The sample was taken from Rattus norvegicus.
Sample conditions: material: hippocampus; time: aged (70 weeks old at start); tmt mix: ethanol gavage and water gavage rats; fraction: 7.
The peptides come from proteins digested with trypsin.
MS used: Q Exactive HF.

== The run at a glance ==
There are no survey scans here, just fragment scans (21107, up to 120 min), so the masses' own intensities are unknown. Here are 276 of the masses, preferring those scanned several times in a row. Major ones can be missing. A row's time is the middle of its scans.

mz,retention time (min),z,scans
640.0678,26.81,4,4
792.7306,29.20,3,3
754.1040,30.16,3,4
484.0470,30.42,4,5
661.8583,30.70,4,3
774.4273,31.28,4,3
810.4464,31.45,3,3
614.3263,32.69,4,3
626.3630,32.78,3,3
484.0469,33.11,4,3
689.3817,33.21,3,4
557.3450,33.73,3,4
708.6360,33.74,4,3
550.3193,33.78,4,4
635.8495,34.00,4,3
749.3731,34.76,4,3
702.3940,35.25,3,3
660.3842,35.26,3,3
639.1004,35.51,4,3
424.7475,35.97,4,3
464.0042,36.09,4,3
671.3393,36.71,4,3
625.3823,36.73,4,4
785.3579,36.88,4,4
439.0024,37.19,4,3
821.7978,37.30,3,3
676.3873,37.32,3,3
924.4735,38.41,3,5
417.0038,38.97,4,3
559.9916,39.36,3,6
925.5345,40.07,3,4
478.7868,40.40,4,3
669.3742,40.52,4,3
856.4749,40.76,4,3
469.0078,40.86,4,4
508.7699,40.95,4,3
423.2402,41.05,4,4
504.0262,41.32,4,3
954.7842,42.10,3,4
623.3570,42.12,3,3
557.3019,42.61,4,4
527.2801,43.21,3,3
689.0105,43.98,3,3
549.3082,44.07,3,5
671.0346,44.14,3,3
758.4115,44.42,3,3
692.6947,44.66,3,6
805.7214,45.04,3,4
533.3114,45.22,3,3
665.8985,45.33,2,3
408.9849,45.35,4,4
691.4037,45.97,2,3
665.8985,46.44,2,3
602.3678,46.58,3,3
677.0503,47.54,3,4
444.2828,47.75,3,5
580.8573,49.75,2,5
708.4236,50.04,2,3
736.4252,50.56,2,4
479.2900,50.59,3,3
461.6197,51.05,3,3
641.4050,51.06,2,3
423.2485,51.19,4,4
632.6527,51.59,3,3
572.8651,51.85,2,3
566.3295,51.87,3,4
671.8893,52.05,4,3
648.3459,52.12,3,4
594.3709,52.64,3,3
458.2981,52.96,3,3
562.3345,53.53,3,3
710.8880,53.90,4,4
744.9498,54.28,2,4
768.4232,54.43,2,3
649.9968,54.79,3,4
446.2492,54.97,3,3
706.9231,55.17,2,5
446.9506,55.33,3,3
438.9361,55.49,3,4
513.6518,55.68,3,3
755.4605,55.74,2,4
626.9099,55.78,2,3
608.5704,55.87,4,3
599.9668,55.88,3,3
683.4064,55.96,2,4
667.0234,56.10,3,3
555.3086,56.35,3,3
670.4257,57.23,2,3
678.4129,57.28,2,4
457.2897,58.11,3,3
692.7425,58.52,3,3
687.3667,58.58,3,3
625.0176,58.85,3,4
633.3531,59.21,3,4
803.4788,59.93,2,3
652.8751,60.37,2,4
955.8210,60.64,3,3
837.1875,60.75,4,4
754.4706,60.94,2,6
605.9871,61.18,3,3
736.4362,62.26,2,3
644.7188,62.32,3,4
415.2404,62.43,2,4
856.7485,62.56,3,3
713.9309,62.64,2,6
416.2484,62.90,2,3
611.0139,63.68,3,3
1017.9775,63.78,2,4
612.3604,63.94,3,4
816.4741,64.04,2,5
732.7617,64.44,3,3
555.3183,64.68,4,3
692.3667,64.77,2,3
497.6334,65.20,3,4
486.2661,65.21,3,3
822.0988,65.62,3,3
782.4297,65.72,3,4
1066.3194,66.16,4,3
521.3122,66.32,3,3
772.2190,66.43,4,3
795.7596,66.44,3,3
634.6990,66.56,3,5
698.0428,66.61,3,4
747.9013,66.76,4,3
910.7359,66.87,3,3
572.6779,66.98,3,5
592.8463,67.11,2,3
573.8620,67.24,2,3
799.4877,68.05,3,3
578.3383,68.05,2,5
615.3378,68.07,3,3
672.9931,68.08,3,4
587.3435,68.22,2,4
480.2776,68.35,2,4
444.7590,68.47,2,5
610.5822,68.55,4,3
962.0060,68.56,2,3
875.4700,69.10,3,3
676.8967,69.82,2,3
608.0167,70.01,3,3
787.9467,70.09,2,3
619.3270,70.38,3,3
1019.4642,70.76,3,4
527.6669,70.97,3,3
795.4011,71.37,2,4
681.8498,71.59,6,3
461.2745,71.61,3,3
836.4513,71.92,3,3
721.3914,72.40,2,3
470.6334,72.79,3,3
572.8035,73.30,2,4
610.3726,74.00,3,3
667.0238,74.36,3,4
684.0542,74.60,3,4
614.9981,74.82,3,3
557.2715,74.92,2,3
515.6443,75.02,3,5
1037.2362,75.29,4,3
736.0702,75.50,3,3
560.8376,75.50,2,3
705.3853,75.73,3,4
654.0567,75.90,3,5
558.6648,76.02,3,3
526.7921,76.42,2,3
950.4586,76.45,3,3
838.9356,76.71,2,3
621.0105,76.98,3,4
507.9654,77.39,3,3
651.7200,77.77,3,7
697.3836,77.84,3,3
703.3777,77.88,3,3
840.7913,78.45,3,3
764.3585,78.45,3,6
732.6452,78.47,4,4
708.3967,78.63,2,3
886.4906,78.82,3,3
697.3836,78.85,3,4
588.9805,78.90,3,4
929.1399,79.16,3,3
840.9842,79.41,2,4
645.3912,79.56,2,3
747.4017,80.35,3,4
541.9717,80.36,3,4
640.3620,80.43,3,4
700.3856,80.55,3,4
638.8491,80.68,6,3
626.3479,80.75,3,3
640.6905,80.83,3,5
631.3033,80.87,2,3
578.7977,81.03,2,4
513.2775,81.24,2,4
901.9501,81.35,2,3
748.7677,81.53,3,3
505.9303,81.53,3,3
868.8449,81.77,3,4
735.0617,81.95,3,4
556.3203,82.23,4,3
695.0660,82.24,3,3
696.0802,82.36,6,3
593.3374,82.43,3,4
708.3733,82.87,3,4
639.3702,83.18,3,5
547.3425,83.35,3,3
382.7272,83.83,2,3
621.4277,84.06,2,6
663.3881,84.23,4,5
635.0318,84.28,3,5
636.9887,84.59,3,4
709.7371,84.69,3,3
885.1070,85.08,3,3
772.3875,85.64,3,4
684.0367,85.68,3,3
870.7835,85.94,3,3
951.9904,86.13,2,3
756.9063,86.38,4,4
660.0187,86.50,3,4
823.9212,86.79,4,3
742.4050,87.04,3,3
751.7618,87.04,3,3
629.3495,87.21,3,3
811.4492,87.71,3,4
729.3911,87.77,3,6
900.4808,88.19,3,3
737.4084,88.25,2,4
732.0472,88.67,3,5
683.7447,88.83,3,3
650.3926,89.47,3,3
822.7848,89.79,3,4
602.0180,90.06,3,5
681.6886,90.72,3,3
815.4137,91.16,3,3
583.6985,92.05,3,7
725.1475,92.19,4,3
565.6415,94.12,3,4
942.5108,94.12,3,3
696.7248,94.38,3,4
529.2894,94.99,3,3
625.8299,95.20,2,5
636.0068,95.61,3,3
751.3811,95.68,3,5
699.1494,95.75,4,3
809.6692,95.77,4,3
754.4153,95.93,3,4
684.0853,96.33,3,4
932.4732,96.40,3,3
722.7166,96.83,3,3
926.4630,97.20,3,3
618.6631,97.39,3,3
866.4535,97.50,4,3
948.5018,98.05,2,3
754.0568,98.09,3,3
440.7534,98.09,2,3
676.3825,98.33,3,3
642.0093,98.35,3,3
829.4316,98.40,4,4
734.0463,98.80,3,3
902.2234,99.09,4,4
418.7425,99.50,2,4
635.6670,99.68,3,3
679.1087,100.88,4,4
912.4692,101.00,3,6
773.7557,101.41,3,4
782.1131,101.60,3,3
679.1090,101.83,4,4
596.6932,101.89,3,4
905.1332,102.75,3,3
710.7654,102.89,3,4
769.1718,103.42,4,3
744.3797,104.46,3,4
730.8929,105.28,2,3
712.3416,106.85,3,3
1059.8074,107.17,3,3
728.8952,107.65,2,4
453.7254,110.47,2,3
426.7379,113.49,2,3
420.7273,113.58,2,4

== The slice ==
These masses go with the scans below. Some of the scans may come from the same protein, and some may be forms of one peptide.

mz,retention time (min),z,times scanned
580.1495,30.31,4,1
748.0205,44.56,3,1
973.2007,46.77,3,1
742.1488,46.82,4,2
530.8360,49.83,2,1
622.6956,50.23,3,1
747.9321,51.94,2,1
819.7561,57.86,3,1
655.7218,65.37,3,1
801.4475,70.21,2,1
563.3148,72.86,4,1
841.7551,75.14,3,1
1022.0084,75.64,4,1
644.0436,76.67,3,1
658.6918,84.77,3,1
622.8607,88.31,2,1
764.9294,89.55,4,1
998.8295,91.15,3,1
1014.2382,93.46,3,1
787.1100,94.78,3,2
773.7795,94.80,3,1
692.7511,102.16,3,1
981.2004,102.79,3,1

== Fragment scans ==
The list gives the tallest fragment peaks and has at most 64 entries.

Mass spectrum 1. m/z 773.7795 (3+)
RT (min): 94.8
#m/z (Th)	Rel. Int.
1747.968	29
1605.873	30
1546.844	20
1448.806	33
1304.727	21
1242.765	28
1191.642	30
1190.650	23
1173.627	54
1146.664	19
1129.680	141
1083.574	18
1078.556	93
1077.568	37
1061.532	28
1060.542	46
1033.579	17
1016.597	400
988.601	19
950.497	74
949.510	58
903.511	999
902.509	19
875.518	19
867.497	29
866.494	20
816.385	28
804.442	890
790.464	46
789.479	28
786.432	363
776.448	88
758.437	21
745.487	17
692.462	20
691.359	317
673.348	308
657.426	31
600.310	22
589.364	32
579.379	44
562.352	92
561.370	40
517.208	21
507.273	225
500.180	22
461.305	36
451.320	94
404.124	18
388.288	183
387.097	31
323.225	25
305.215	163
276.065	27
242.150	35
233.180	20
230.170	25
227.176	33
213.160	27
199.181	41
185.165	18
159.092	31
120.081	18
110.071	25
Peptide: [+304.2071]-SDPSIVLLLQC[+57.0215]D[-18.0106]IQK[+304.2071], good
From: Visinin-like protein 1 (Vsnl1, P62762)
Marked peaks: 185.165 (int(IV-CO)), 199.181 (int(LL-CO)), 213.160 (int(IV)), 227.176 (int(LL)), 242.150 (int(LQ)), 305.215 (cleaved tag), 451.320 (y1+), 507.273 (b2+), 561.370 (y2-H2O+), 562.352 (y2-NH3+), 579.379 (y2+), 673.348 (b4-H2O+), 691.359 (b4+), 692.462 (y3+), 776.448 (a5+), 786.432 (b5-H2O+), 789.479 (y4+), 804.442 (b5+), 875.518 (a6+), 903.511 (b6+), 949.510 (y5+), 988.601 (a7+), 1016.597 (b7+), 1060.542 (y6-NH3+), 1077.568 (y6+), 1129.680 (b8+), 1173.627 (y7-NH3+), 1190.650 (y7+), 1242.765 (b9+)

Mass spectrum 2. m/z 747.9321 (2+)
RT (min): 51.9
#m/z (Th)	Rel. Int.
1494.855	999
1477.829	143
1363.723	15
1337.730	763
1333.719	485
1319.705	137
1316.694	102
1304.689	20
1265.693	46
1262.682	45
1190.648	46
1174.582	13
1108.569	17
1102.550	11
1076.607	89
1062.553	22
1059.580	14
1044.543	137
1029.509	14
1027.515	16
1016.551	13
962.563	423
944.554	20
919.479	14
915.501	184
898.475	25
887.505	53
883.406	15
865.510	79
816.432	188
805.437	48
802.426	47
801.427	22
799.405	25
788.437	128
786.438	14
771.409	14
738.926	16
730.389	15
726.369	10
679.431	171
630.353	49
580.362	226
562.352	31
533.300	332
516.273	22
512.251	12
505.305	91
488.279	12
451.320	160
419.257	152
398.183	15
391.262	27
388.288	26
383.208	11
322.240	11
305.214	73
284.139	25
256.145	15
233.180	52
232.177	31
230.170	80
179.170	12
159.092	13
Peptide: [+304.2071]-NNPWVEK[+304.2071], firm
From: G protein subunit gamma 13 (Gng13, G3V8Y0)
Marked peaks: 159.092 (W immonium), 256.145 (int(PW-CO)), 284.139 (int(PW)), 305.214 (cleaved tag), 383.208 (int(PWV)), 391.262 (a1+), 398.183 (int(NPW)), 419.257 (b1+), 451.320 (y1+), 505.305 (a2+), 512.251 (int(PWVE)), 516.273 (b2-NH3+), 533.300 (b2+), 562.352 (y2-H2O+), 580.362 (y2+), 630.353 (b3+), 679.431 (y3+), 738.926 (p-H2O++), 788.437 (a4+), 799.405 (b4-NH3+), 816.432 (b4+), 865.510 (y4+), 887.505 (a5+), 898.475 (b5-NH3+), 915.501 (b5+), 944.554 (y5-H2O+), 962.563 (y5+), 1016.551 (a6+), 1027.515 (b6-NH3+), 1044.543 (b6+), 1059.580 (y6-NH3+), 1076.607 (y6+), 1494.855 (p+)

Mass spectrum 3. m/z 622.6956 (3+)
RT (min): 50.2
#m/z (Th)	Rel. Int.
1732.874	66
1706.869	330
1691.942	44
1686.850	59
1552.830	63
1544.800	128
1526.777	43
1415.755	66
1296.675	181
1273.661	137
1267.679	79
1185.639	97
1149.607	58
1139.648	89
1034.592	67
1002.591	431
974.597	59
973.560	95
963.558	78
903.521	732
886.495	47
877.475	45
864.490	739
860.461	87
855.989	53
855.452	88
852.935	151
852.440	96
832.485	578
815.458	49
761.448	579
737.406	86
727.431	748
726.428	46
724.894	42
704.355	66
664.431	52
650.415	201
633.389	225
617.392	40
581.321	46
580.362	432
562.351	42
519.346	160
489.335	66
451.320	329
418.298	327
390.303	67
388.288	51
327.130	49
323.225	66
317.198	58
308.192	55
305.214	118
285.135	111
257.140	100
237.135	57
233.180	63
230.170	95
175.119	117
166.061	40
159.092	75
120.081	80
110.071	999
Peptide: [+304.2071]-ITNQAAVHFEK[+304.2071], firm
From: Stress-induced-phosphoprotein 1 (Stip1, O35814)
Marked peaks: 110.071 (H immonium), 120.081 (F immonium), 237.135 (int(VH)), 257.140 (int(HF-CO)), 285.135 (int(HF)), 305.214 (cleaved tag), 390.303 (a1+), 418.298 (b1+), 451.320 (y1+), 519.346 (b2+), 562.351 (y2-H2O+), 580.362 (y2+), 633.389 (b3+), 724.894 (y10++), 727.431 (y3+), 761.448 (b4+), 815.458 (b5-NH3+), 832.485 (b5+), 864.490 (y4+), 886.495 (b6-NH3+), 903.521 (b6+), 963.558 (y5+), 974.597 (a7+), 1002.591 (b7+), 1034.592 (y6+), 1139.648 (b8+), 1415.755 (b10+)

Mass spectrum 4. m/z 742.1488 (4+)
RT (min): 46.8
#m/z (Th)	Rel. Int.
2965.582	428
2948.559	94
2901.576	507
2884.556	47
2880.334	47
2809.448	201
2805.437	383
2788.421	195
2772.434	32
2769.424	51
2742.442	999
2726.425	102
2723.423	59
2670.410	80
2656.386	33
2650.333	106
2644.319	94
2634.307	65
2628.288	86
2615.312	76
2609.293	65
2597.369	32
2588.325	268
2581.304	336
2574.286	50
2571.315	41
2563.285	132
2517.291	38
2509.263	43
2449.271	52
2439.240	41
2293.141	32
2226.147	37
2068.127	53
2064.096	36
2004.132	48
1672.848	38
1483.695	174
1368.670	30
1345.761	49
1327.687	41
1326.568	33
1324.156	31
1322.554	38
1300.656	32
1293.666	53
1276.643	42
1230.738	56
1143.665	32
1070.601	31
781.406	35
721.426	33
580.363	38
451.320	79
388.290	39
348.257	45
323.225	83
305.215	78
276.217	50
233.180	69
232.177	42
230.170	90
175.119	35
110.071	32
Peptide: [+304.2071]-YK[+304.2071]ENSQM[+15.9949]DDK[+304.2071]W[+31.9898]EK[+304.2071], tentative
From: Vacuolar protein sorting-associated protein 35 (Vps35, A0A8I6AI89), if the peptide is right
Marked peaks: 305.215 (cleaved tag), 451.320 (y1+), 580.363 (y2+), 781.406 (y3-NH3+), 1143.665 (b4+), 1230.738 (y4+), 1345.761 (y5+), 2965.582 (p+)

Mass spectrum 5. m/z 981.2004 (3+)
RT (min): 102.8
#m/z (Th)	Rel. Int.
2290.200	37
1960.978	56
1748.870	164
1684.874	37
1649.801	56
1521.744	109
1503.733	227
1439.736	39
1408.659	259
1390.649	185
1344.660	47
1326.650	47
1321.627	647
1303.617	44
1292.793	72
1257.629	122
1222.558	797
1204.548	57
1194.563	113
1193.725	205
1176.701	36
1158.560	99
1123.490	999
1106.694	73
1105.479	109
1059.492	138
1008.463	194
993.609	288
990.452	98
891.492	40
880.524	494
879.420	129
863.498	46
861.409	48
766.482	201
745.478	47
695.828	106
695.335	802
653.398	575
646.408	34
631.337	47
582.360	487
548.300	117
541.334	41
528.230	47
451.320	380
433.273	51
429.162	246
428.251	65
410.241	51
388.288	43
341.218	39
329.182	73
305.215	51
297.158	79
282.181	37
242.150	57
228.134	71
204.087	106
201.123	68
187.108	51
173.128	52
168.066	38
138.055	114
Peptide: [+304.2071]-QDM[+15.9949]PSEDVVSLQVSLINLAMK[+304.2071], firm
From: Vacuolar protein sorting-associated protein 35 (Vps35, A0A8I6AI89)
Marked peaks: 173.128 (int(SL-CO)), 187.108 (int(VS)), 201.123 (int(SL)), 228.134 (int(QV)), 242.150 (int(LQ)), 305.215 (cleaved tag), 329.182 (int(SLQ)), 341.218 (int(LQV)), 428.251 (int(VSLQ)), 429.162 (int(PSED)), 433.273 (b1+), 451.320 (y1+), 528.230 (int(PSEDV)), 548.300 (b2+), 582.360 (y2+), 631.337 (b3-CH4SO+), 653.398 (y3+), 695.335 (b3+), 766.482 (y4+), 861.409 (b5-H2O+), 863.498 (y5-NH3+), 879.420 (b5+), 880.524 (y5+), 990.452 (b6-H2O+), 993.609 (y6+), 1008.463 (b6+), 1059.492 (b7-CH4SO+), 1105.479 (b7-H2O+), 1106.694 (y7+), 1123.490 (b7+), 1158.560 (b8-CH4SO+), 1176.701 (y8-NH3+), 1193.725 (y8+), 1194.563 (a8+), 1204.548 (b8-H2O+), 1222.558 (b8+), 1257.629 (b9-CH4SO+), 1292.793 (y9+), 1303.617 (b9-H2O+), 1321.627 (b9+), 1344.660 (b10-CH4SO+), 1390.649 (b10-H2O+), 1408.659 (b10+), 1503.733 (b11-H2O+), 1521.744 (b11+), 1649.801 (b12+), 1684.874 (b13-CH4SO+), 1748.870 (b13+)

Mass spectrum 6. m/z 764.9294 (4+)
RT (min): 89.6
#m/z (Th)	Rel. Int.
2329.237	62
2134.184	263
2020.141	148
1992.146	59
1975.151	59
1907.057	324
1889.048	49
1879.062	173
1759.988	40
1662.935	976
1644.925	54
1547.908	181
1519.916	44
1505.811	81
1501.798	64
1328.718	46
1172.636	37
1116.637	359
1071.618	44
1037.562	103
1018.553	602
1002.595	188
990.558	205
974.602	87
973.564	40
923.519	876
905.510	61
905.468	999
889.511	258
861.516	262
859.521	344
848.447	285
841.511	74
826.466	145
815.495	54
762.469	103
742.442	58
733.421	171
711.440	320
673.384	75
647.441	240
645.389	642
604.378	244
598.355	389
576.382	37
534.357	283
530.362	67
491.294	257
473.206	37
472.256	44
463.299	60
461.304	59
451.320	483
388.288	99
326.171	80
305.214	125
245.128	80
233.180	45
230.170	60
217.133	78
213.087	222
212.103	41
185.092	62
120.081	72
Peptide: [+304.2071]-WIEDGIPK[+304.2071]DPFLNPDLM[+15.9949]K[+304.2071], firm
From: G protein subunit gamma 13 (Gng13, G3V8Y0)
Marked peaks: 120.081 (F immonium), 185.092 (int(DP-CO)), 212.103 (int(NP)), 213.087 (int(DP)), 217.133 (int(PF-CO)), 245.128 (int(PF)), 305.214 (cleaved tag), 326.171 (int(PDL)), 451.320 (y1+), 463.299 (a1+), 472.256 (int(PFLN)), 473.206 (int(PDLM[+15.9949])), 491.294 (b1+), 530.362 (int(PK[+304.2071])), 534.357 (y2-CH4SO+), 576.382 (a2+), 598.355 (y2+), 604.378 (b2+), 645.389 (int(PK[+304.2071]D)), 647.441 (y3-CH4SO+), 711.440 (y3+), 733.421 (b3+), 742.442 (int(PK[+304.2071]DP)), 762.469 (y4-CH4SO+), 826.466 (y4+), 848.447 (b4+), 859.521 (y5-CH4SO+), 889.511 (int(PK[+304.2071]DPF)), 905.468 (b5+), 905.510 (y5-H2O+), 923.519 (y5+), 973.564 (y6-CH4SO+), 990.558 (a6+), 1002.595 (int(PK[+304.2071]DPFL)), 1018.553 (b6+), 1037.562 (y6+), 1519.916 (a8+), 1547.908 (b8+), 1644.925 (b9-H2O+), 1662.935 (b9+), 1759.988 (b10+), 1879.062 (a11+), 1889.048 (b11-H2O+), 1907.057 (b11+), 1975.151 (y12-CH4SO+), 1992.146 (a12+), 2020.141 (b12+), 2134.184 (b13+), 2329.237 (b15-NH3+)

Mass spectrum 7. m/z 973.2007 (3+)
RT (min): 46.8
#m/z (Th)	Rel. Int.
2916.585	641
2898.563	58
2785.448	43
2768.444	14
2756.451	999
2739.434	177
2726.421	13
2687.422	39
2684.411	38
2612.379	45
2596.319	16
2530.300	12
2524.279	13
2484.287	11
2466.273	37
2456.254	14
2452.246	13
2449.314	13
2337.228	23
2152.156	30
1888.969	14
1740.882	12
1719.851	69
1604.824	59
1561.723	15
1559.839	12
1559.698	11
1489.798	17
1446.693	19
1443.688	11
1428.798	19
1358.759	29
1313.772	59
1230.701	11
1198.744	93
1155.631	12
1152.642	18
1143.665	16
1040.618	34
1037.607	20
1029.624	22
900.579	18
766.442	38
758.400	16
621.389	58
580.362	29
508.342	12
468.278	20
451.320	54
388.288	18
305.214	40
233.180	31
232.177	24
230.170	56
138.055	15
Peptide: [+304.2071]-YK[+304.2071]ENSQMDDK[+304.2071]WEK[+304.2071], firm
From: Vacuolar protein sorting-associated protein 35 (Vps35, A0A8I6AI89)
Marked peaks: 305.214 (cleaved tag), 451.320 (y1+), 468.278 (b1+), 580.362 (y2+), 766.442 (y3+), 900.579 (b2+), 1029.624 (b3+), 1143.665 (b4+), 1198.744 (y4+), 1230.701 (b5+), 1313.772 (y5+), 1358.759 (b6+), 1428.798 (y6+), 1489.798 (b7+), 1559.839 (y7+), 1604.824 (b8+), 1719.851 (b9+), 1888.969 (y10+), 2152.156 (b10+)

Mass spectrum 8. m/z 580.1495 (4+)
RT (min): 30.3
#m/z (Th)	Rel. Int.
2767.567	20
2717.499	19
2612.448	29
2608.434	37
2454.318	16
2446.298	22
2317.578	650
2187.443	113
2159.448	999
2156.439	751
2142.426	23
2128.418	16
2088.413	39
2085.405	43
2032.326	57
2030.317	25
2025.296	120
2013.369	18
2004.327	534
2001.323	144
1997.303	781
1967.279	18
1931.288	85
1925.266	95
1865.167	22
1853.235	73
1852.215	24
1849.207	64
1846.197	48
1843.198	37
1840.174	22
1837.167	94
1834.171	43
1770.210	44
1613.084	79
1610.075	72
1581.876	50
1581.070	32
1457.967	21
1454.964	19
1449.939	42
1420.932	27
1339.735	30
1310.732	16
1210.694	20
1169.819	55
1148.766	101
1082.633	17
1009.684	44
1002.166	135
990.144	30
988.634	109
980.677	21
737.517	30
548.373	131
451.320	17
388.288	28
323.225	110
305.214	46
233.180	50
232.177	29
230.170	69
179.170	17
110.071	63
Peptide: [+304.2071]-K[+304.2071]AK[+304.2071]PPK[+304.2071]K[+304.2071], speculative; alternatively [+304.2071]-K[+304.2071]AK[+304.2071]PK[+304.2071]PK[+304.2071], speculative
From: Transmembrane protein 131 (Tmem131, A0A8I5ZM29), if the peptide is right
Marked peaks (first sequence): 305.214 (cleaved tag), 451.320 (y1+), 737.517 (b1+), 980.677 (y3+), 1581.070 (y6+), 2317.578 (p+)

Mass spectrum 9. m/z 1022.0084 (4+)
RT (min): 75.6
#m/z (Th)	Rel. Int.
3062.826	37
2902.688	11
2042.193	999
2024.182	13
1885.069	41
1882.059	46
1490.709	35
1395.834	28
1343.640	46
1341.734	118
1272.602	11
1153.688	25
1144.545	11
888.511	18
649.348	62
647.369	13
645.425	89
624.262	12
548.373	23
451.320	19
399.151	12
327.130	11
Peptide: [+304.2071]-EGSAPPEGDQAFPEGDTTLPGGDTLPPEGNTTPPK[+304.2071], good
From: CRACD like (Cracdl, A0A8I6AQQ3)
Marked peaks: 327.130 (int(PGGD)), 399.151 (int(PEGD)), 451.320 (y1+), 548.373 (y2+), 624.262 (int(PPEGDQ)), 645.425 (y3+), 649.348 (b4+), 1144.545 (b9+), 1272.602 (b10+), 1341.734 (y10+), 1343.640 (b11+), 1490.709 (b12+)

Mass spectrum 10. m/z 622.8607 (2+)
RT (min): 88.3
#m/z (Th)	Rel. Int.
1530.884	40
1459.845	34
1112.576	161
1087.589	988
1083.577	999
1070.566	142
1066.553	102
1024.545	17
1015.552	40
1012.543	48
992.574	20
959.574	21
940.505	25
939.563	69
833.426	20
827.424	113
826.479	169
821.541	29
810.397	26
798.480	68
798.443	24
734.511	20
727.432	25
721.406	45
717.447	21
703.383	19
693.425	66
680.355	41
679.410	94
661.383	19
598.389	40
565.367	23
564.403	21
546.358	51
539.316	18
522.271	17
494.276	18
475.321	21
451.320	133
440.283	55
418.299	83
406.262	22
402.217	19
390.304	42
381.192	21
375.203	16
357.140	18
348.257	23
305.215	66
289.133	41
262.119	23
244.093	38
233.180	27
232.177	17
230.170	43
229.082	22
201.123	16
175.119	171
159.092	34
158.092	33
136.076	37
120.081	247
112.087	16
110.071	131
Peptide: [+304.2071]-IFGGFLMR, firm
From: Acyl-CoA thioesterase 9 (Acot9, Q5U2X8)
Marked peaks: 112.087 (R-NH3 immonium), 120.081 (F immonium), 158.092 (y1-NH3+), 175.119 (y1+), 262.119 (int(FGG)), 289.133 (y2-NH3+), 305.215 (cleaved tag), 375.203 (int(GGFL)), 390.304 (a1+), 402.217 (y3-NH3+), 418.299 (b1+), 565.367 (b2+), 679.410 (b4+), 680.355 (y6+), 798.480 (a5+), 810.397 (y7-NH3+), 826.479 (b5+), 827.424 (y7+), 939.563 (b6+)

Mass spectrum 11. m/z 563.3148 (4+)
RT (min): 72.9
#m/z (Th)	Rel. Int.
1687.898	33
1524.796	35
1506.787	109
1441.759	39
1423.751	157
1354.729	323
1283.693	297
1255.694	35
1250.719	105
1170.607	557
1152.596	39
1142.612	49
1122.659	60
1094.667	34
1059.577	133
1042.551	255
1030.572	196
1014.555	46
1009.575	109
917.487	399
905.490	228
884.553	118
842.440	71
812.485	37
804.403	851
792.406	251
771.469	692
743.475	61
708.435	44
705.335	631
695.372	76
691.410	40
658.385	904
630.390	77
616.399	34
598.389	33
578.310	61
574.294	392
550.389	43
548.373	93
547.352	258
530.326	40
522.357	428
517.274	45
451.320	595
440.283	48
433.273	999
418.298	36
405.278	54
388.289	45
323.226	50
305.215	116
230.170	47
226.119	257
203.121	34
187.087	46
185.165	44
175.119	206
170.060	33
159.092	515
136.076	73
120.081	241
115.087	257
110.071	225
Peptide: [+304.2071]-SGEVDLHQLASTWAK[+304.2071], firm
From: FERRY endosomal RAB5 effector complex subunit 3 (Ferry3, D4A770)
Marked peaks: 110.071 (H immonium), 159.092 (W immonium), 305.215 (cleaved tag), 451.320 (y1+), 522.357 (y2+), 578.310 (b3+), 691.410 (y3-NH3+), 708.435 (y3+), 792.406 (b5+), 905.490 (b6+), 1014.555 (a7+), 1042.551 (b7+), 1142.612 (a8+), 1152.596 (b8-H2O+), 1170.607 (b8+), 1255.694 (a9+), 1283.693 (b9+), 1354.729 (b10+), 1423.751 (b11-H2O+), 1441.759 (b11+), 1524.796 (b12-H2O+)

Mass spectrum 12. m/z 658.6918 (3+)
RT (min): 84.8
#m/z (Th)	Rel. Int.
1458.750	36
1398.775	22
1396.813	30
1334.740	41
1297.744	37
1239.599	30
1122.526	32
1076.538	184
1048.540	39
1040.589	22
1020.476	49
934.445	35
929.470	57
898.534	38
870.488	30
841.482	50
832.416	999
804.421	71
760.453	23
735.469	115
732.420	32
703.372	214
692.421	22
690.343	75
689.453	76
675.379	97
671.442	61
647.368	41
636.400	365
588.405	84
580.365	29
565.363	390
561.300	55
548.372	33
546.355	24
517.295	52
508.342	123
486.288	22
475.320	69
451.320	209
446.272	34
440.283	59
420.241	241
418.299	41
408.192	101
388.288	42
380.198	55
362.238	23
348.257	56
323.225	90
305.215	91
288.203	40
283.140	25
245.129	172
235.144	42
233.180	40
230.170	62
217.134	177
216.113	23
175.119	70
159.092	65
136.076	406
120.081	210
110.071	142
Peptide: [+304.2071]-DPWEPFYVAGGK[+304.2071], firm
From: Beta-1,4-glucuronyltransferase 1 (B4gat1, D3ZHA1)
Marked peaks: 120.081 (F immonium), 136.076 (Y immonium), 159.092 (W immonium), 217.134 (int(PF-CO)), 245.129 (int(PF)), 305.215 (cleaved tag), 408.192 (int(PFY)), 420.241 (b1+), 451.320 (y1+), 508.342 (y2+), 517.295 (b2+), 565.363 (y3+), 636.400 (y4+), 675.379 (a3+), 703.372 (b3+), 735.469 (y5+), 804.421 (a4+), 832.416 (b4+), 898.534 (y6+), 929.470 (b5+), 1048.540 (a6+), 1076.538 (b6+), 1239.599 (b7+)

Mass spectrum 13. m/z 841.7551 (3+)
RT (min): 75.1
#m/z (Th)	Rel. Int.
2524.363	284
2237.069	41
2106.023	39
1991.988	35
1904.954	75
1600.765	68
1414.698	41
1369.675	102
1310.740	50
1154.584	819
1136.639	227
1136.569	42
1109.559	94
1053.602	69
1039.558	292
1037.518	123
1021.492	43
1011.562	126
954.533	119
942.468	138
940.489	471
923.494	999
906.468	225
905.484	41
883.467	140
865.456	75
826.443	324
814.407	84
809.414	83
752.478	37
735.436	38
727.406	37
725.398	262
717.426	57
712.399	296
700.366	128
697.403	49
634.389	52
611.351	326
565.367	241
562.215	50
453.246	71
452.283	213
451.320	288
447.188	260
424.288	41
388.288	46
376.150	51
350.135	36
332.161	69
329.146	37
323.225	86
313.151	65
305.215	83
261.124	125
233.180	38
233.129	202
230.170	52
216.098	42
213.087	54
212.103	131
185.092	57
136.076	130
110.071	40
Peptide: [+304.2071]-FLC[+57.0215]TGGVDPYADPNTC[+57.0215]K[+304.2071], firm
From: Complement factor B (Cfb, A6KTM2)
Marked peaks: 136.076 (Y immonium), 185.092 (int(DP-CO)), 212.103 (int(PN)), 213.087 (int(DP)), 216.098 (int(NT)), 233.129 (int(PY-CO)), 261.124 (int(PY)), 305.215 (cleaved tag), 313.151 (int(PNT)), 329.146 (int(GGVD)), 332.161 (int(PYA)), 350.135 (int(YAD)), 376.150 (int(DPY)), 424.288 (a1+), 447.188 (int(DPYA)), 451.320 (y1+), 452.283 (b1+), 453.246 (y5-H2O++), 565.367 (b2+), 611.351 (y2+), 697.403 (a3+), 712.399 (y3+), 725.398 (b3+), 809.414 (y4-NH3+), 826.443 (b4+), 865.456 (b5-H2O+), 883.467 (b5+), 905.484 (y5-H2O+), 906.468 (y5-NH3+), 923.494 (y5+), 940.489 (b6+), 1011.562 (a7+), 1021.492 (y6-NH3+), 1039.558 (b7+), 1109.559 (y7+), 1136.569 (b8-H2O+), 1154.584 (b8+), 1369.675 (y9+), 1414.698 (b10+), 1600.765 (b12+)

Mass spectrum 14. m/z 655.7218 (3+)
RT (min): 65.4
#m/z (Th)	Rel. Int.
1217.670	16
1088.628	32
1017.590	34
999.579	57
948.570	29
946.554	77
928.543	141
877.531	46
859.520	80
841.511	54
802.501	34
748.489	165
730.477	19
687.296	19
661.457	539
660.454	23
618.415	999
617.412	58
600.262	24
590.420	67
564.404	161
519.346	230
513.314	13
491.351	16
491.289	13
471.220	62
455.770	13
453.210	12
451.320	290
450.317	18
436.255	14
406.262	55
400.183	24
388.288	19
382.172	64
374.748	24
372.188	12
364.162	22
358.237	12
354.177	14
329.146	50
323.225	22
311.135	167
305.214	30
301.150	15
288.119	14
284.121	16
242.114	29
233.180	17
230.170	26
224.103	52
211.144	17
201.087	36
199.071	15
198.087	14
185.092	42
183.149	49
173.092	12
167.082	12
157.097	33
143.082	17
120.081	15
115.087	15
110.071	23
Peptide: [+304.2071]-TLVPSGSAAESPLK[+304.2071], firm
From: CRACD like (Cracdl, A0A8I6AQQ3)
Marked peaks: 115.087 (int(AA-CO)), 143.082 (int(AA)), 157.097 (int(PS-CO)), 167.082 (int(PS-H2O)), 173.092 (int(AE-CO)), 183.149 (int(PL-CO)), 185.092 (int(PS)), 201.087 (int(AE)), 211.144 (int(PL)), 224.103 (int(PSG-H2O)), 242.114 (int(PSG)), 288.119 (int(AES)), 305.214 (cleaved tag), 329.146 (int(PSGS)), 374.748 (y4++), 400.183 (int(PSGSA)), 406.262 (b1+), 451.320 (y1+), 471.220 (int(PSGSAA)), 491.351 (a2+), 519.346 (b2+), 564.404 (y2+), 590.420 (a3+), 618.415 (b3+), 661.457 (y3+), 730.477 (y4-H2O+), 748.489 (y4+), 802.501 (b5+), 841.511 (b6-H2O+), 859.520 (b6+), 877.531 (y5+), 928.543 (b7-H2O+), 946.554 (b7+), 948.570 (y6+), 999.579 (b8-H2O+), 1017.590 (b8+), 1088.628 (b9+), 1217.670 (b10+)

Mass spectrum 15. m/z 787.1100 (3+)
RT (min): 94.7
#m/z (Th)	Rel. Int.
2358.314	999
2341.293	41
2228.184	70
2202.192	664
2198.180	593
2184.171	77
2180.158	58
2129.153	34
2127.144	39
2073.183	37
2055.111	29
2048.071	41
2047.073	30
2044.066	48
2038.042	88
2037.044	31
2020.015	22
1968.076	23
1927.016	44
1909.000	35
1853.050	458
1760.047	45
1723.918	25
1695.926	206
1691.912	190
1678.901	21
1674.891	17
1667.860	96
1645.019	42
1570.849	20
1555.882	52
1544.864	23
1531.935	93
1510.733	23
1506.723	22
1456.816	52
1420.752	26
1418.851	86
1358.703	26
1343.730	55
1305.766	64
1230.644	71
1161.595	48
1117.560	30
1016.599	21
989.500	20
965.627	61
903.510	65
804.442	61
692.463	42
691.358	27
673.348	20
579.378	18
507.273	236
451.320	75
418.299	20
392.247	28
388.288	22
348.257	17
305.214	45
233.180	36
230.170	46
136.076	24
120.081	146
Relative to scan 1, the neutral mass is about 39.99 Da heavier. The peaks in common include scan 1's b2+, b4+, b5+, b6+, b7+, y1+, y2+ and y3+. Moved by the same mass: scan 1's y5+ to 989.500, y6+ to 1117.560, y7+ to 1230.644.
Peptide: [+304.2071]-SDPSIVLLLQC[+57.0215]DIQK[+304.2071] with a sodium ion in place of a proton (+21.982 Da) (unlocalised), good
From: Visinin-like protein 1 (Vsnl1, P62762)
Marked peaks: 305.214 (cleaved tag), 392.247 (b1+), 451.320 (y1+), 507.273 (b2+), 579.378 (y2+), 673.348 (b4-H2O+), 691.358 (b4+), 692.463 (y3+), 804.442 (b5+), 903.510 (b6+), 989.500 (y5+), 1016.599 (b7+), 1117.560 (y6+), 1230.644 (y7+), 1343.730 (y8+), 1456.816 (y9+), 1555.882 (y10+), 1667.860 (b12+), 1853.050 (y13+), 1909.000 (b14+), 1968.076 (y14+)

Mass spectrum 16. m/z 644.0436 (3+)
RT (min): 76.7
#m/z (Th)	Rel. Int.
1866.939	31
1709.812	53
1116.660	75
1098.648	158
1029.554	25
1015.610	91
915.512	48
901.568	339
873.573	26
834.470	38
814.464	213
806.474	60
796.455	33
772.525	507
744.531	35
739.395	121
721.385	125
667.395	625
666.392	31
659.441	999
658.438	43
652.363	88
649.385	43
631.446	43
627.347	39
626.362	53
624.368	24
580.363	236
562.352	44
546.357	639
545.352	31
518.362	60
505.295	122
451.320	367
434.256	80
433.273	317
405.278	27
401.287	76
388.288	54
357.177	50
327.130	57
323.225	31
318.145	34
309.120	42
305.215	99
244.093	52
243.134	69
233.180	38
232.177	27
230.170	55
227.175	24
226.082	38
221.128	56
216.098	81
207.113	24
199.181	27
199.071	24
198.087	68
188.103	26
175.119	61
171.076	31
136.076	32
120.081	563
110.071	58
Peptide: [+304.2071]-QILLENTFSEK[+304.2071], firm
From: Sacsin (Sacs, D4A1D3)
Marked peaks: 120.081 (F immonium), 188.103 (int(NT-CO)), 198.087 (int(NT-H2O)), 199.181 (int(IL-CO)), 216.098 (int(NT)), 226.082 (int(EN-H2O)), 227.175 (int(IL)), 243.134 (int(LE)), 244.093 (int(EN)), 305.215 (cleaved tag), 357.177 (int(LEN)), 405.278 (a1+), 433.273 (b1+), 451.320 (y1+), 518.362 (a2+), 546.357 (b2+), 562.352 (y2-H2O+), 580.363 (y2+), 631.446 (a3+), 649.385 (y3-H2O+), 659.441 (b3+), 667.395 (y3+), 744.531 (a4+), 772.525 (b4+), 796.455 (y4-H2O+), 814.464 (y4+), 873.573 (a5+), 901.568 (b5+), 915.512 (y5+), 1015.610 (b6+), 1029.554 (y6+), 1098.648 (b7-H2O+), 1116.660 (b7+)

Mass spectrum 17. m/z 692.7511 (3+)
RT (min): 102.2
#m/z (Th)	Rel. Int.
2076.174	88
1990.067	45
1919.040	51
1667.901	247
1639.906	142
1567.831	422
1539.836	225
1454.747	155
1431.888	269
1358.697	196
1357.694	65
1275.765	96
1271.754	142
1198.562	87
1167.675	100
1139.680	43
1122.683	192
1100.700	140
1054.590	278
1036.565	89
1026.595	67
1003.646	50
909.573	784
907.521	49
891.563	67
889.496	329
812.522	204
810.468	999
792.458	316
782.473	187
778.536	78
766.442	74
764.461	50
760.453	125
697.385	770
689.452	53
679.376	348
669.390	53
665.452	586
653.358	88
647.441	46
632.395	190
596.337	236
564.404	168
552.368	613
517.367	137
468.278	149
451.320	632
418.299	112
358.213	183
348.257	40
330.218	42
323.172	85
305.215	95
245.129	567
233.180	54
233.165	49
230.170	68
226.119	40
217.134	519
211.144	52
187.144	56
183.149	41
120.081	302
Peptide: [+304.2071]-YQTIPFLPFLTK[+304.2071], firm
From: Sacsin (Sacs, D4A1D3)
Marked peaks: 120.081 (F immonium), 183.149 (int(IP-CO)), 211.144 (int(IP)), 217.134 (int(PF-CO)), 245.129 (int(PF)), 305.215 (cleaved tag), 358.213 (int(IPF)), 451.320 (y1+), 468.278 (b1+), 552.368 (y2+), 596.337 (b2+), 647.441 (y3-H2O+), 665.452 (y3+), 669.390 (a3+), 679.376 (b3-H2O+), 697.385 (b3+), 782.473 (a4+), 792.458 (b4-H2O+), 810.468 (b4+), 812.522 (y4+), 891.563 (y5-H2O+), 907.521 (b5+), 909.573 (y5+), 1026.595 (a6+), 1054.590 (b6+), 1139.680 (a7+), 1167.675 (b7+)

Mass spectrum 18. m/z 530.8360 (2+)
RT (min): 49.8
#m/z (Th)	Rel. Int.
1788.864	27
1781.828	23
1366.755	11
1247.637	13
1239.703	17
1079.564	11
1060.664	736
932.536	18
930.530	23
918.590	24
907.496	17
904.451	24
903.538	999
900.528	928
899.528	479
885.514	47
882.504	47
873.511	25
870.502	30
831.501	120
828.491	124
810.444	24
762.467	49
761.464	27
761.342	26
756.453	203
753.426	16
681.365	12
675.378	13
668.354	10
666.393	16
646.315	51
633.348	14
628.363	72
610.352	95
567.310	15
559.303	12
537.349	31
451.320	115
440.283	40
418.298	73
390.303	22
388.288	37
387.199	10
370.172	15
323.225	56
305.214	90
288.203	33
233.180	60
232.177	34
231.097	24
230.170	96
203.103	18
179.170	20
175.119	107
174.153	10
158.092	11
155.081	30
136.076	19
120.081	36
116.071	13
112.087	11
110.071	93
Peptide: no peptide assigned

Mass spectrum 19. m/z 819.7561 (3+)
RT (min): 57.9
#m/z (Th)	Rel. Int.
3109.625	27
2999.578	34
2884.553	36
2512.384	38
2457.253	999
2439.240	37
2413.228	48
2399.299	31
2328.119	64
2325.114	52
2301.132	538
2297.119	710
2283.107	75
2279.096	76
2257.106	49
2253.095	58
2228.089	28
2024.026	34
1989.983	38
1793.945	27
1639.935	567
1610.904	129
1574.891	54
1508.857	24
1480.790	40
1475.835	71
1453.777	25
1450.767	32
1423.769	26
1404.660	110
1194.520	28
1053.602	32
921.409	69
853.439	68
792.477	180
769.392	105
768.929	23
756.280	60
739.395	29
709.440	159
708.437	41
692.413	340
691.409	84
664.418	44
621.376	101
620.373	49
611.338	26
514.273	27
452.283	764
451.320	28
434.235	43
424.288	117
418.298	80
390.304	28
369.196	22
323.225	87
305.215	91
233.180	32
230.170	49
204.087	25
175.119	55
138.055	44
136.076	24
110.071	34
Peptide: [+304.2071]-YSQTLRPIC[+57.0215]LPC[+57.0215]TEGTTR, good
From: Complement factor B (Cfb, A6KTM2)
Marked peaks: 136.076 (Y immonium), 175.119 (y1+), 305.215 (cleaved tag), 434.235 (y4+), 768.929 (b10++), 921.409 (y8+), 1053.602 (b6+), 1194.520 (y10+), 1404.660 (y12+), 1423.769 (b9+), 1793.945 (b12+), 1989.983 (y17+), 2024.026 (b14+), 2457.253 (p+)

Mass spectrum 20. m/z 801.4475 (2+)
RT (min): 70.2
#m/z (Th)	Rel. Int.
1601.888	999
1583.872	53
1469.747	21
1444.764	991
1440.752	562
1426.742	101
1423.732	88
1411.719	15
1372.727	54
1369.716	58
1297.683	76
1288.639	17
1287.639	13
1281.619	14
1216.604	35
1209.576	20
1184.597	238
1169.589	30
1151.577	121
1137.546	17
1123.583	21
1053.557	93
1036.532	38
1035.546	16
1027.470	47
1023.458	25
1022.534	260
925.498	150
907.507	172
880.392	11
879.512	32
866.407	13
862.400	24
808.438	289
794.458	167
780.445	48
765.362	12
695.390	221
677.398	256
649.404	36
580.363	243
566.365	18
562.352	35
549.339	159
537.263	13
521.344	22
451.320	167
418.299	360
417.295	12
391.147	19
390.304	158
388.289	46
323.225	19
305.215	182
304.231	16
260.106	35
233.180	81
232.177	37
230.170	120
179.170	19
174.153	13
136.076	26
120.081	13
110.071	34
Peptide: [+304.2071]-IMQMVDEK[+304.2071], firm
From: Acid ceramidase (Asah1, Q6P7S1)
Marked peaks: 260.106 (int(MQ)), 305.215 (cleaved tag), 390.304 (a1+), 391.147 (int(MQM)), 418.299 (b1+), 451.320 (y1+), 521.344 (a2+), 549.339 (b2+), 562.352 (y2-H2O+), 580.363 (y2+), 649.404 (a3+), 677.398 (b3+), 695.390 (y3+), 780.445 (a4+), 794.458 (y4+), 808.438 (b4+), 879.512 (a5+), 907.507 (b5+), 925.498 (y5+), 1022.534 (b6+), 1035.546 (y6-H2O+), 1036.532 (y6-NH3+), 1053.557 (y6+), 1123.583 (a7+), 1151.577 (b7+), 1184.597 (y7+), 1601.888 (p+)

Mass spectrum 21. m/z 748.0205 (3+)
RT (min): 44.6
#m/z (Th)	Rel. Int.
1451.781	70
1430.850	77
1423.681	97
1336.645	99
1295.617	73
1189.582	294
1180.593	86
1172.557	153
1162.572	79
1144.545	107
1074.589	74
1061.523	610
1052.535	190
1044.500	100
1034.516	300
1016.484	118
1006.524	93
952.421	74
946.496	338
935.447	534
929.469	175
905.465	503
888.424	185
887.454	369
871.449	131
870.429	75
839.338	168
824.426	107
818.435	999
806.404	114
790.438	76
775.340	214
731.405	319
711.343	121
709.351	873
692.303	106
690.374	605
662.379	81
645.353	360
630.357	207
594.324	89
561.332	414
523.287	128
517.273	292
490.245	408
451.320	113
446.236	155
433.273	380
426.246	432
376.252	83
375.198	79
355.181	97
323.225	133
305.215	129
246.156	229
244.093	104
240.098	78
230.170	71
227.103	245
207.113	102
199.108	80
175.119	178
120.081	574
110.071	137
Peptide: [+304.2071]-AM[+15.9949]ADPEVQQIM[+31.9898]SDPAMR, tentative; alternatively [+304.2071]-AM[+15.9949]ADPEVQQIMSDPAM[+31.9898]R, tentative
From: Stress-induced-phosphoprotein 1 (Stip1, O35814)
Marked peaks (first sequence): 175.119 (y1+), 305.215 (cleaved tag), 376.252 (b1+), 523.287 (b2+), 594.324 (b3+), 645.353 (b4-CH4SO+), 709.351 (b4+), 806.404 (b5+), 839.338 (y7+), 871.449 (b6-CH4SO+), 935.447 (b6+), 952.421 (y8+), 1006.524 (a7+), 1034.516 (b7+), 1162.572 (b8+)

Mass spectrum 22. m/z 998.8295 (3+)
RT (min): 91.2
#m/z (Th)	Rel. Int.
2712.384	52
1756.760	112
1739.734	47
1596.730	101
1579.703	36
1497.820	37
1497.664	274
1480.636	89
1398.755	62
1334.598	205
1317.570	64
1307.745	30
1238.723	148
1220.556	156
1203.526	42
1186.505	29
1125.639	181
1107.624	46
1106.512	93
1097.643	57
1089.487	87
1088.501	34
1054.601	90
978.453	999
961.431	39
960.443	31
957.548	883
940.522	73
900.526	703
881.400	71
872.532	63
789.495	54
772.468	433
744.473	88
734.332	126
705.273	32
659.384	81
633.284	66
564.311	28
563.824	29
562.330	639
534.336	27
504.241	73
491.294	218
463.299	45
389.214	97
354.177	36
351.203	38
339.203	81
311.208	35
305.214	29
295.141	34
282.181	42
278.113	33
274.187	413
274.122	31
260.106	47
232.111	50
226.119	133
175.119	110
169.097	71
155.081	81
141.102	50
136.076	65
Peptide: [+304.2071]-WAPLQGPALC[+57.0215]VYNNQPFTEDDVR, firm
From: Sacsin (Sacs, D4A1D3)
Marked peaks: 136.076 (Y immonium), 141.102 (int(AP-CO)), 155.081 (int(GP)), 169.097 (int(AP)), 175.119 (y1+), 226.119 (int(QP)), 232.111 (int(C[+57.0215]V-CO)), 260.106 (int(C[+57.0215]V)), 274.122 (int(LC[+57.0215])), 274.187 (y2+), 278.113 (int(YN)), 282.181 (int(APL)), 305.214 (cleaved tag), 339.203 (int(PLQ)), 354.177 (int(QGPA)), 389.214 (y3+), 463.299 (a1+), 491.294 (b1+), 504.241 (y4+), 534.336 (a2+), 562.330 (b2+), 564.311 (int(PLQGPA)), 633.284 (y5+), 659.384 (b3+), 705.273 (int(PFTEDD)), 734.332 (y6+), 744.473 (a4+), 772.468 (b4+), 872.532 (a5+), 881.400 (y7+), 900.526 (b5+), 940.522 (b6-NH3+), 957.548 (b6+), 960.443 (y8-H2O+), 961.431 (y8-NH3+), 978.453 (y8+), 1054.601 (b7+), 1088.501 (y9-H2O+), 1089.487 (y9-NH3+), 1097.643 (a8+), 1106.512 (y9+), 1107.624 (b8-H2O+), 1125.639 (b8+), 1203.526 (y10-NH3+), 1220.556 (y10+), 1238.723 (b9+), 1317.570 (y11-NH3+), 1334.598 (y11+), 1398.755 (b10+), 1480.636 (y12-NH3+), 1497.664 (y12+), 1497.820 (b11+), 1579.703 (y13-NH3+), 1596.730 (y13+), 1739.734 (y14-NH3+), 1756.760 (y14+)

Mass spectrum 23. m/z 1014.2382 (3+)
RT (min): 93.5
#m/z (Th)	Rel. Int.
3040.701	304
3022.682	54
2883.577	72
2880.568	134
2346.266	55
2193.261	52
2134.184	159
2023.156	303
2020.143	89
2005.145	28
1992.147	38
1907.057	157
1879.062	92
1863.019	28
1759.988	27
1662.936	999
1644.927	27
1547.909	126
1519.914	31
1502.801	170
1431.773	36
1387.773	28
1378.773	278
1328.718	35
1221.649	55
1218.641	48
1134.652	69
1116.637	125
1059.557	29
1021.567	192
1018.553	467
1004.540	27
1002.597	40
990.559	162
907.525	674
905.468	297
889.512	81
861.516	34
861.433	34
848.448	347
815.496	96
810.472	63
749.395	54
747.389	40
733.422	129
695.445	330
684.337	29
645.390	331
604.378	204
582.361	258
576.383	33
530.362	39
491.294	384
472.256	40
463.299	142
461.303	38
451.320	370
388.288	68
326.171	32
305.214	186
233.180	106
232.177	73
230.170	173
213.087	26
Against scan 6, this peptide measures about 16.00 Da lighter. The peaks in common include that scan's b6+, b8+, b9+, b10+, b11+, b12+, b13+ and y1+. Moved by the same mass: scan 6's y2+ to 582.361, y3+ to 695.445, y4+ to 810.472, y5+ to 907.525, y6+ to 1021.567.
Peptide: [+304.2071]-WIEDGIPK[+304.2071]DPFLNPDLMK[+304.2071], firm
From: G protein subunit gamma 13 (Gng13, G3V8Y0)
Marked peaks: 213.087 (int(DP)), 305.214 (cleaved tag), 326.171 (int(PDL)), 451.320 (y1+), 463.299 (a1+), 472.256 (int(PFLN)), 491.294 (b1+), 530.362 (int(PK[+304.2071])), 576.383 (a2+), 582.361 (y2+), 604.378 (b2+), 645.390 (int(PK[+304.2071]D)), 684.337 (int(PFLNPD)), 695.445 (y3+), 733.422 (b3+), 810.472 (y4+), 848.448 (b4+), 889.512 (y5-H2O+), 905.468 (b5+), 907.525 (y5+), 990.559 (a6+), 1002.597 (int(PK[+304.2071]DPFL)), 1004.540 (y6-NH3+), 1018.553 (b6+), 1021.567 (y6+), 1116.637 (y7-H2O+), 1134.652 (y7+), 1378.773 (y9+), 1519.914 (a8+), 1547.909 (b8+), 1644.927 (b9-H2O+), 1662.936 (b9+), 1759.988 (b10+), 1879.062 (a11+), 1907.057 (b11+), 1992.147 (a12+), 2005.145 (y12-H2O+), 2020.143 (b12+), 2023.156 (y12+), 2134.184 (b13+), 2193.261 (y14+), 2346.266 (b15+), 3040.701 (p+)

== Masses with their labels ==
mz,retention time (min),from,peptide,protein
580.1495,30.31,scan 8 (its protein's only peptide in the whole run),[+304.2071]-K[+304.2071]AK[+304.2071]PPK[+304.2071]K[+304.2071] (only a guess),"Tmem131, if the peptide is right (rests on one peptide)"
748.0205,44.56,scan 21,[+304.2071]-AM[+15.9949]ADPEVQQIM[+31.9898]SDPAMR (site uncertain),Stip1
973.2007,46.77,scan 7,[+304.2071]-YK[+304.2071]ENSQMDDK[+304.2071]WEK[+304.2071],Vps35
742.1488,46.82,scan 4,[+304.2071]-YK[+304.2071]ENSQM[+15.9949]DDK[+304.2071]W[+31.9898]EK[+304.2071] (only a guess),"Vps35, if the peptide is right"
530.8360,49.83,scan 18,unknown,-
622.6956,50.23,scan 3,[+304.2071]-ITNQAAVHFEK[+304.2071],Stip1
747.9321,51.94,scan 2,[+304.2071]-NNPWVEK[+304.2071],Gng13
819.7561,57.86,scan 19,[+304.2071]-YSQTLRPIC[+57.0215]LPC[+57.0215]TEGTTR,Cfb
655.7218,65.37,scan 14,[+304.2071]-TLVPSGSAAESPLK[+304.2071],Cracdl
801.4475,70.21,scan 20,[+304.2071]-IMQMVDEK[+304.2071],Asah1
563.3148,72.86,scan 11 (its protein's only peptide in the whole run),[+304.2071]-SGEVDLHQLASTWAK[+304.2071],Ferry3 (rests on one peptide)
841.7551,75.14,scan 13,[+304.2071]-FLC[+57.0215]TGGVDPYADPNTC[+57.0215]K[+304.2071],Cfb
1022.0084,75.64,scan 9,[+304.2071]-EGSAPPEGDQAFPEGDTTLPGGDTLPPEGNTTPPK[+304.2071],Cracdl
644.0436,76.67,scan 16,[+304.2071]-QILLENTFSEK[+304.2071],Sacs
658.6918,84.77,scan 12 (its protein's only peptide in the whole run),[+304.2071]-DPWEPFYVAGGK[+304.2071],B4gat1 (rests on one peptide)
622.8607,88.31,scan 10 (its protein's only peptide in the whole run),[+304.2071]-IFGGFLMR,Acot9 (rests on one peptide)
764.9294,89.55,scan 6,[+304.2071]-WIEDGIPK[+304.2071]DPFLNPDLM[+15.9949]K[+304.2071],Gng13
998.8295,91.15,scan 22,[+304.2071]-WAPLQGPALC[+57.0215]VYNNQPFTEDDVR,Sacs
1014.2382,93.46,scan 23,[+304.2071]-WIEDGIPK[+304.2071]DPFLNPDLMK[+304.2071],Gng13
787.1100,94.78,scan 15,"[+304.2071]-SDPSIVLLLQC[+57.0215]DIQK[+304.2071] and a sodium ion in place of a proton (+21.982 Da), position not fixed by the fragments",Vsnl1
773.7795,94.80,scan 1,[+304.2071]-SDPSIVLLLQC[+57.0215]D[-18.0106]IQK[+304.2071],Vsnl1
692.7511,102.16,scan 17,[+304.2071]-YQTIPFLPFLTK[+304.2071],Sacs
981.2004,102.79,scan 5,[+304.2071]-QDM[+15.9949]PSEDVVSLQVSLINLAMK[+304.2071],Vps35

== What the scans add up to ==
- Scans 2, 6 and 23: 2 peptides of G protein subunit gamma 13 (Gng13, G3V8Y0). These scans cover residues 37-61 of its 67 residues.
- Scans 3 and 21: 2 peptides of Stress-induced-phosphoprotein 1 (Stip1, O35814). These scans cover residues 262-272 and 489-505 of its 543 residues.
- Scans 5 and 7: 2 peptides of Vacuolar protein sorting-associated protein 35 (Vps35, A0A8I6AI89). These scans cover residues 340-360 and 543-555 of its 796 residues. Scan 4 may belong here too.
- Scans 9 and 14: 2 peptides of CRACD like (Cracdl, A0A8I6AQQ3). These scans cover residues 447-481 and 708-721 of its 1160 residues.
- Scans 13 and 19: 2 peptides of Complement factor B (Cfb, A6KTM2). These scans cover residues 587-604 and 679-695 of its 763 residues.
- Scans 16, 17 and 22: 3 peptides of Sacsin (Sacs, D4A1D3). These scans cover residues 2054-2064, 2220-2231 and 2590-2612 of its 4590 residues.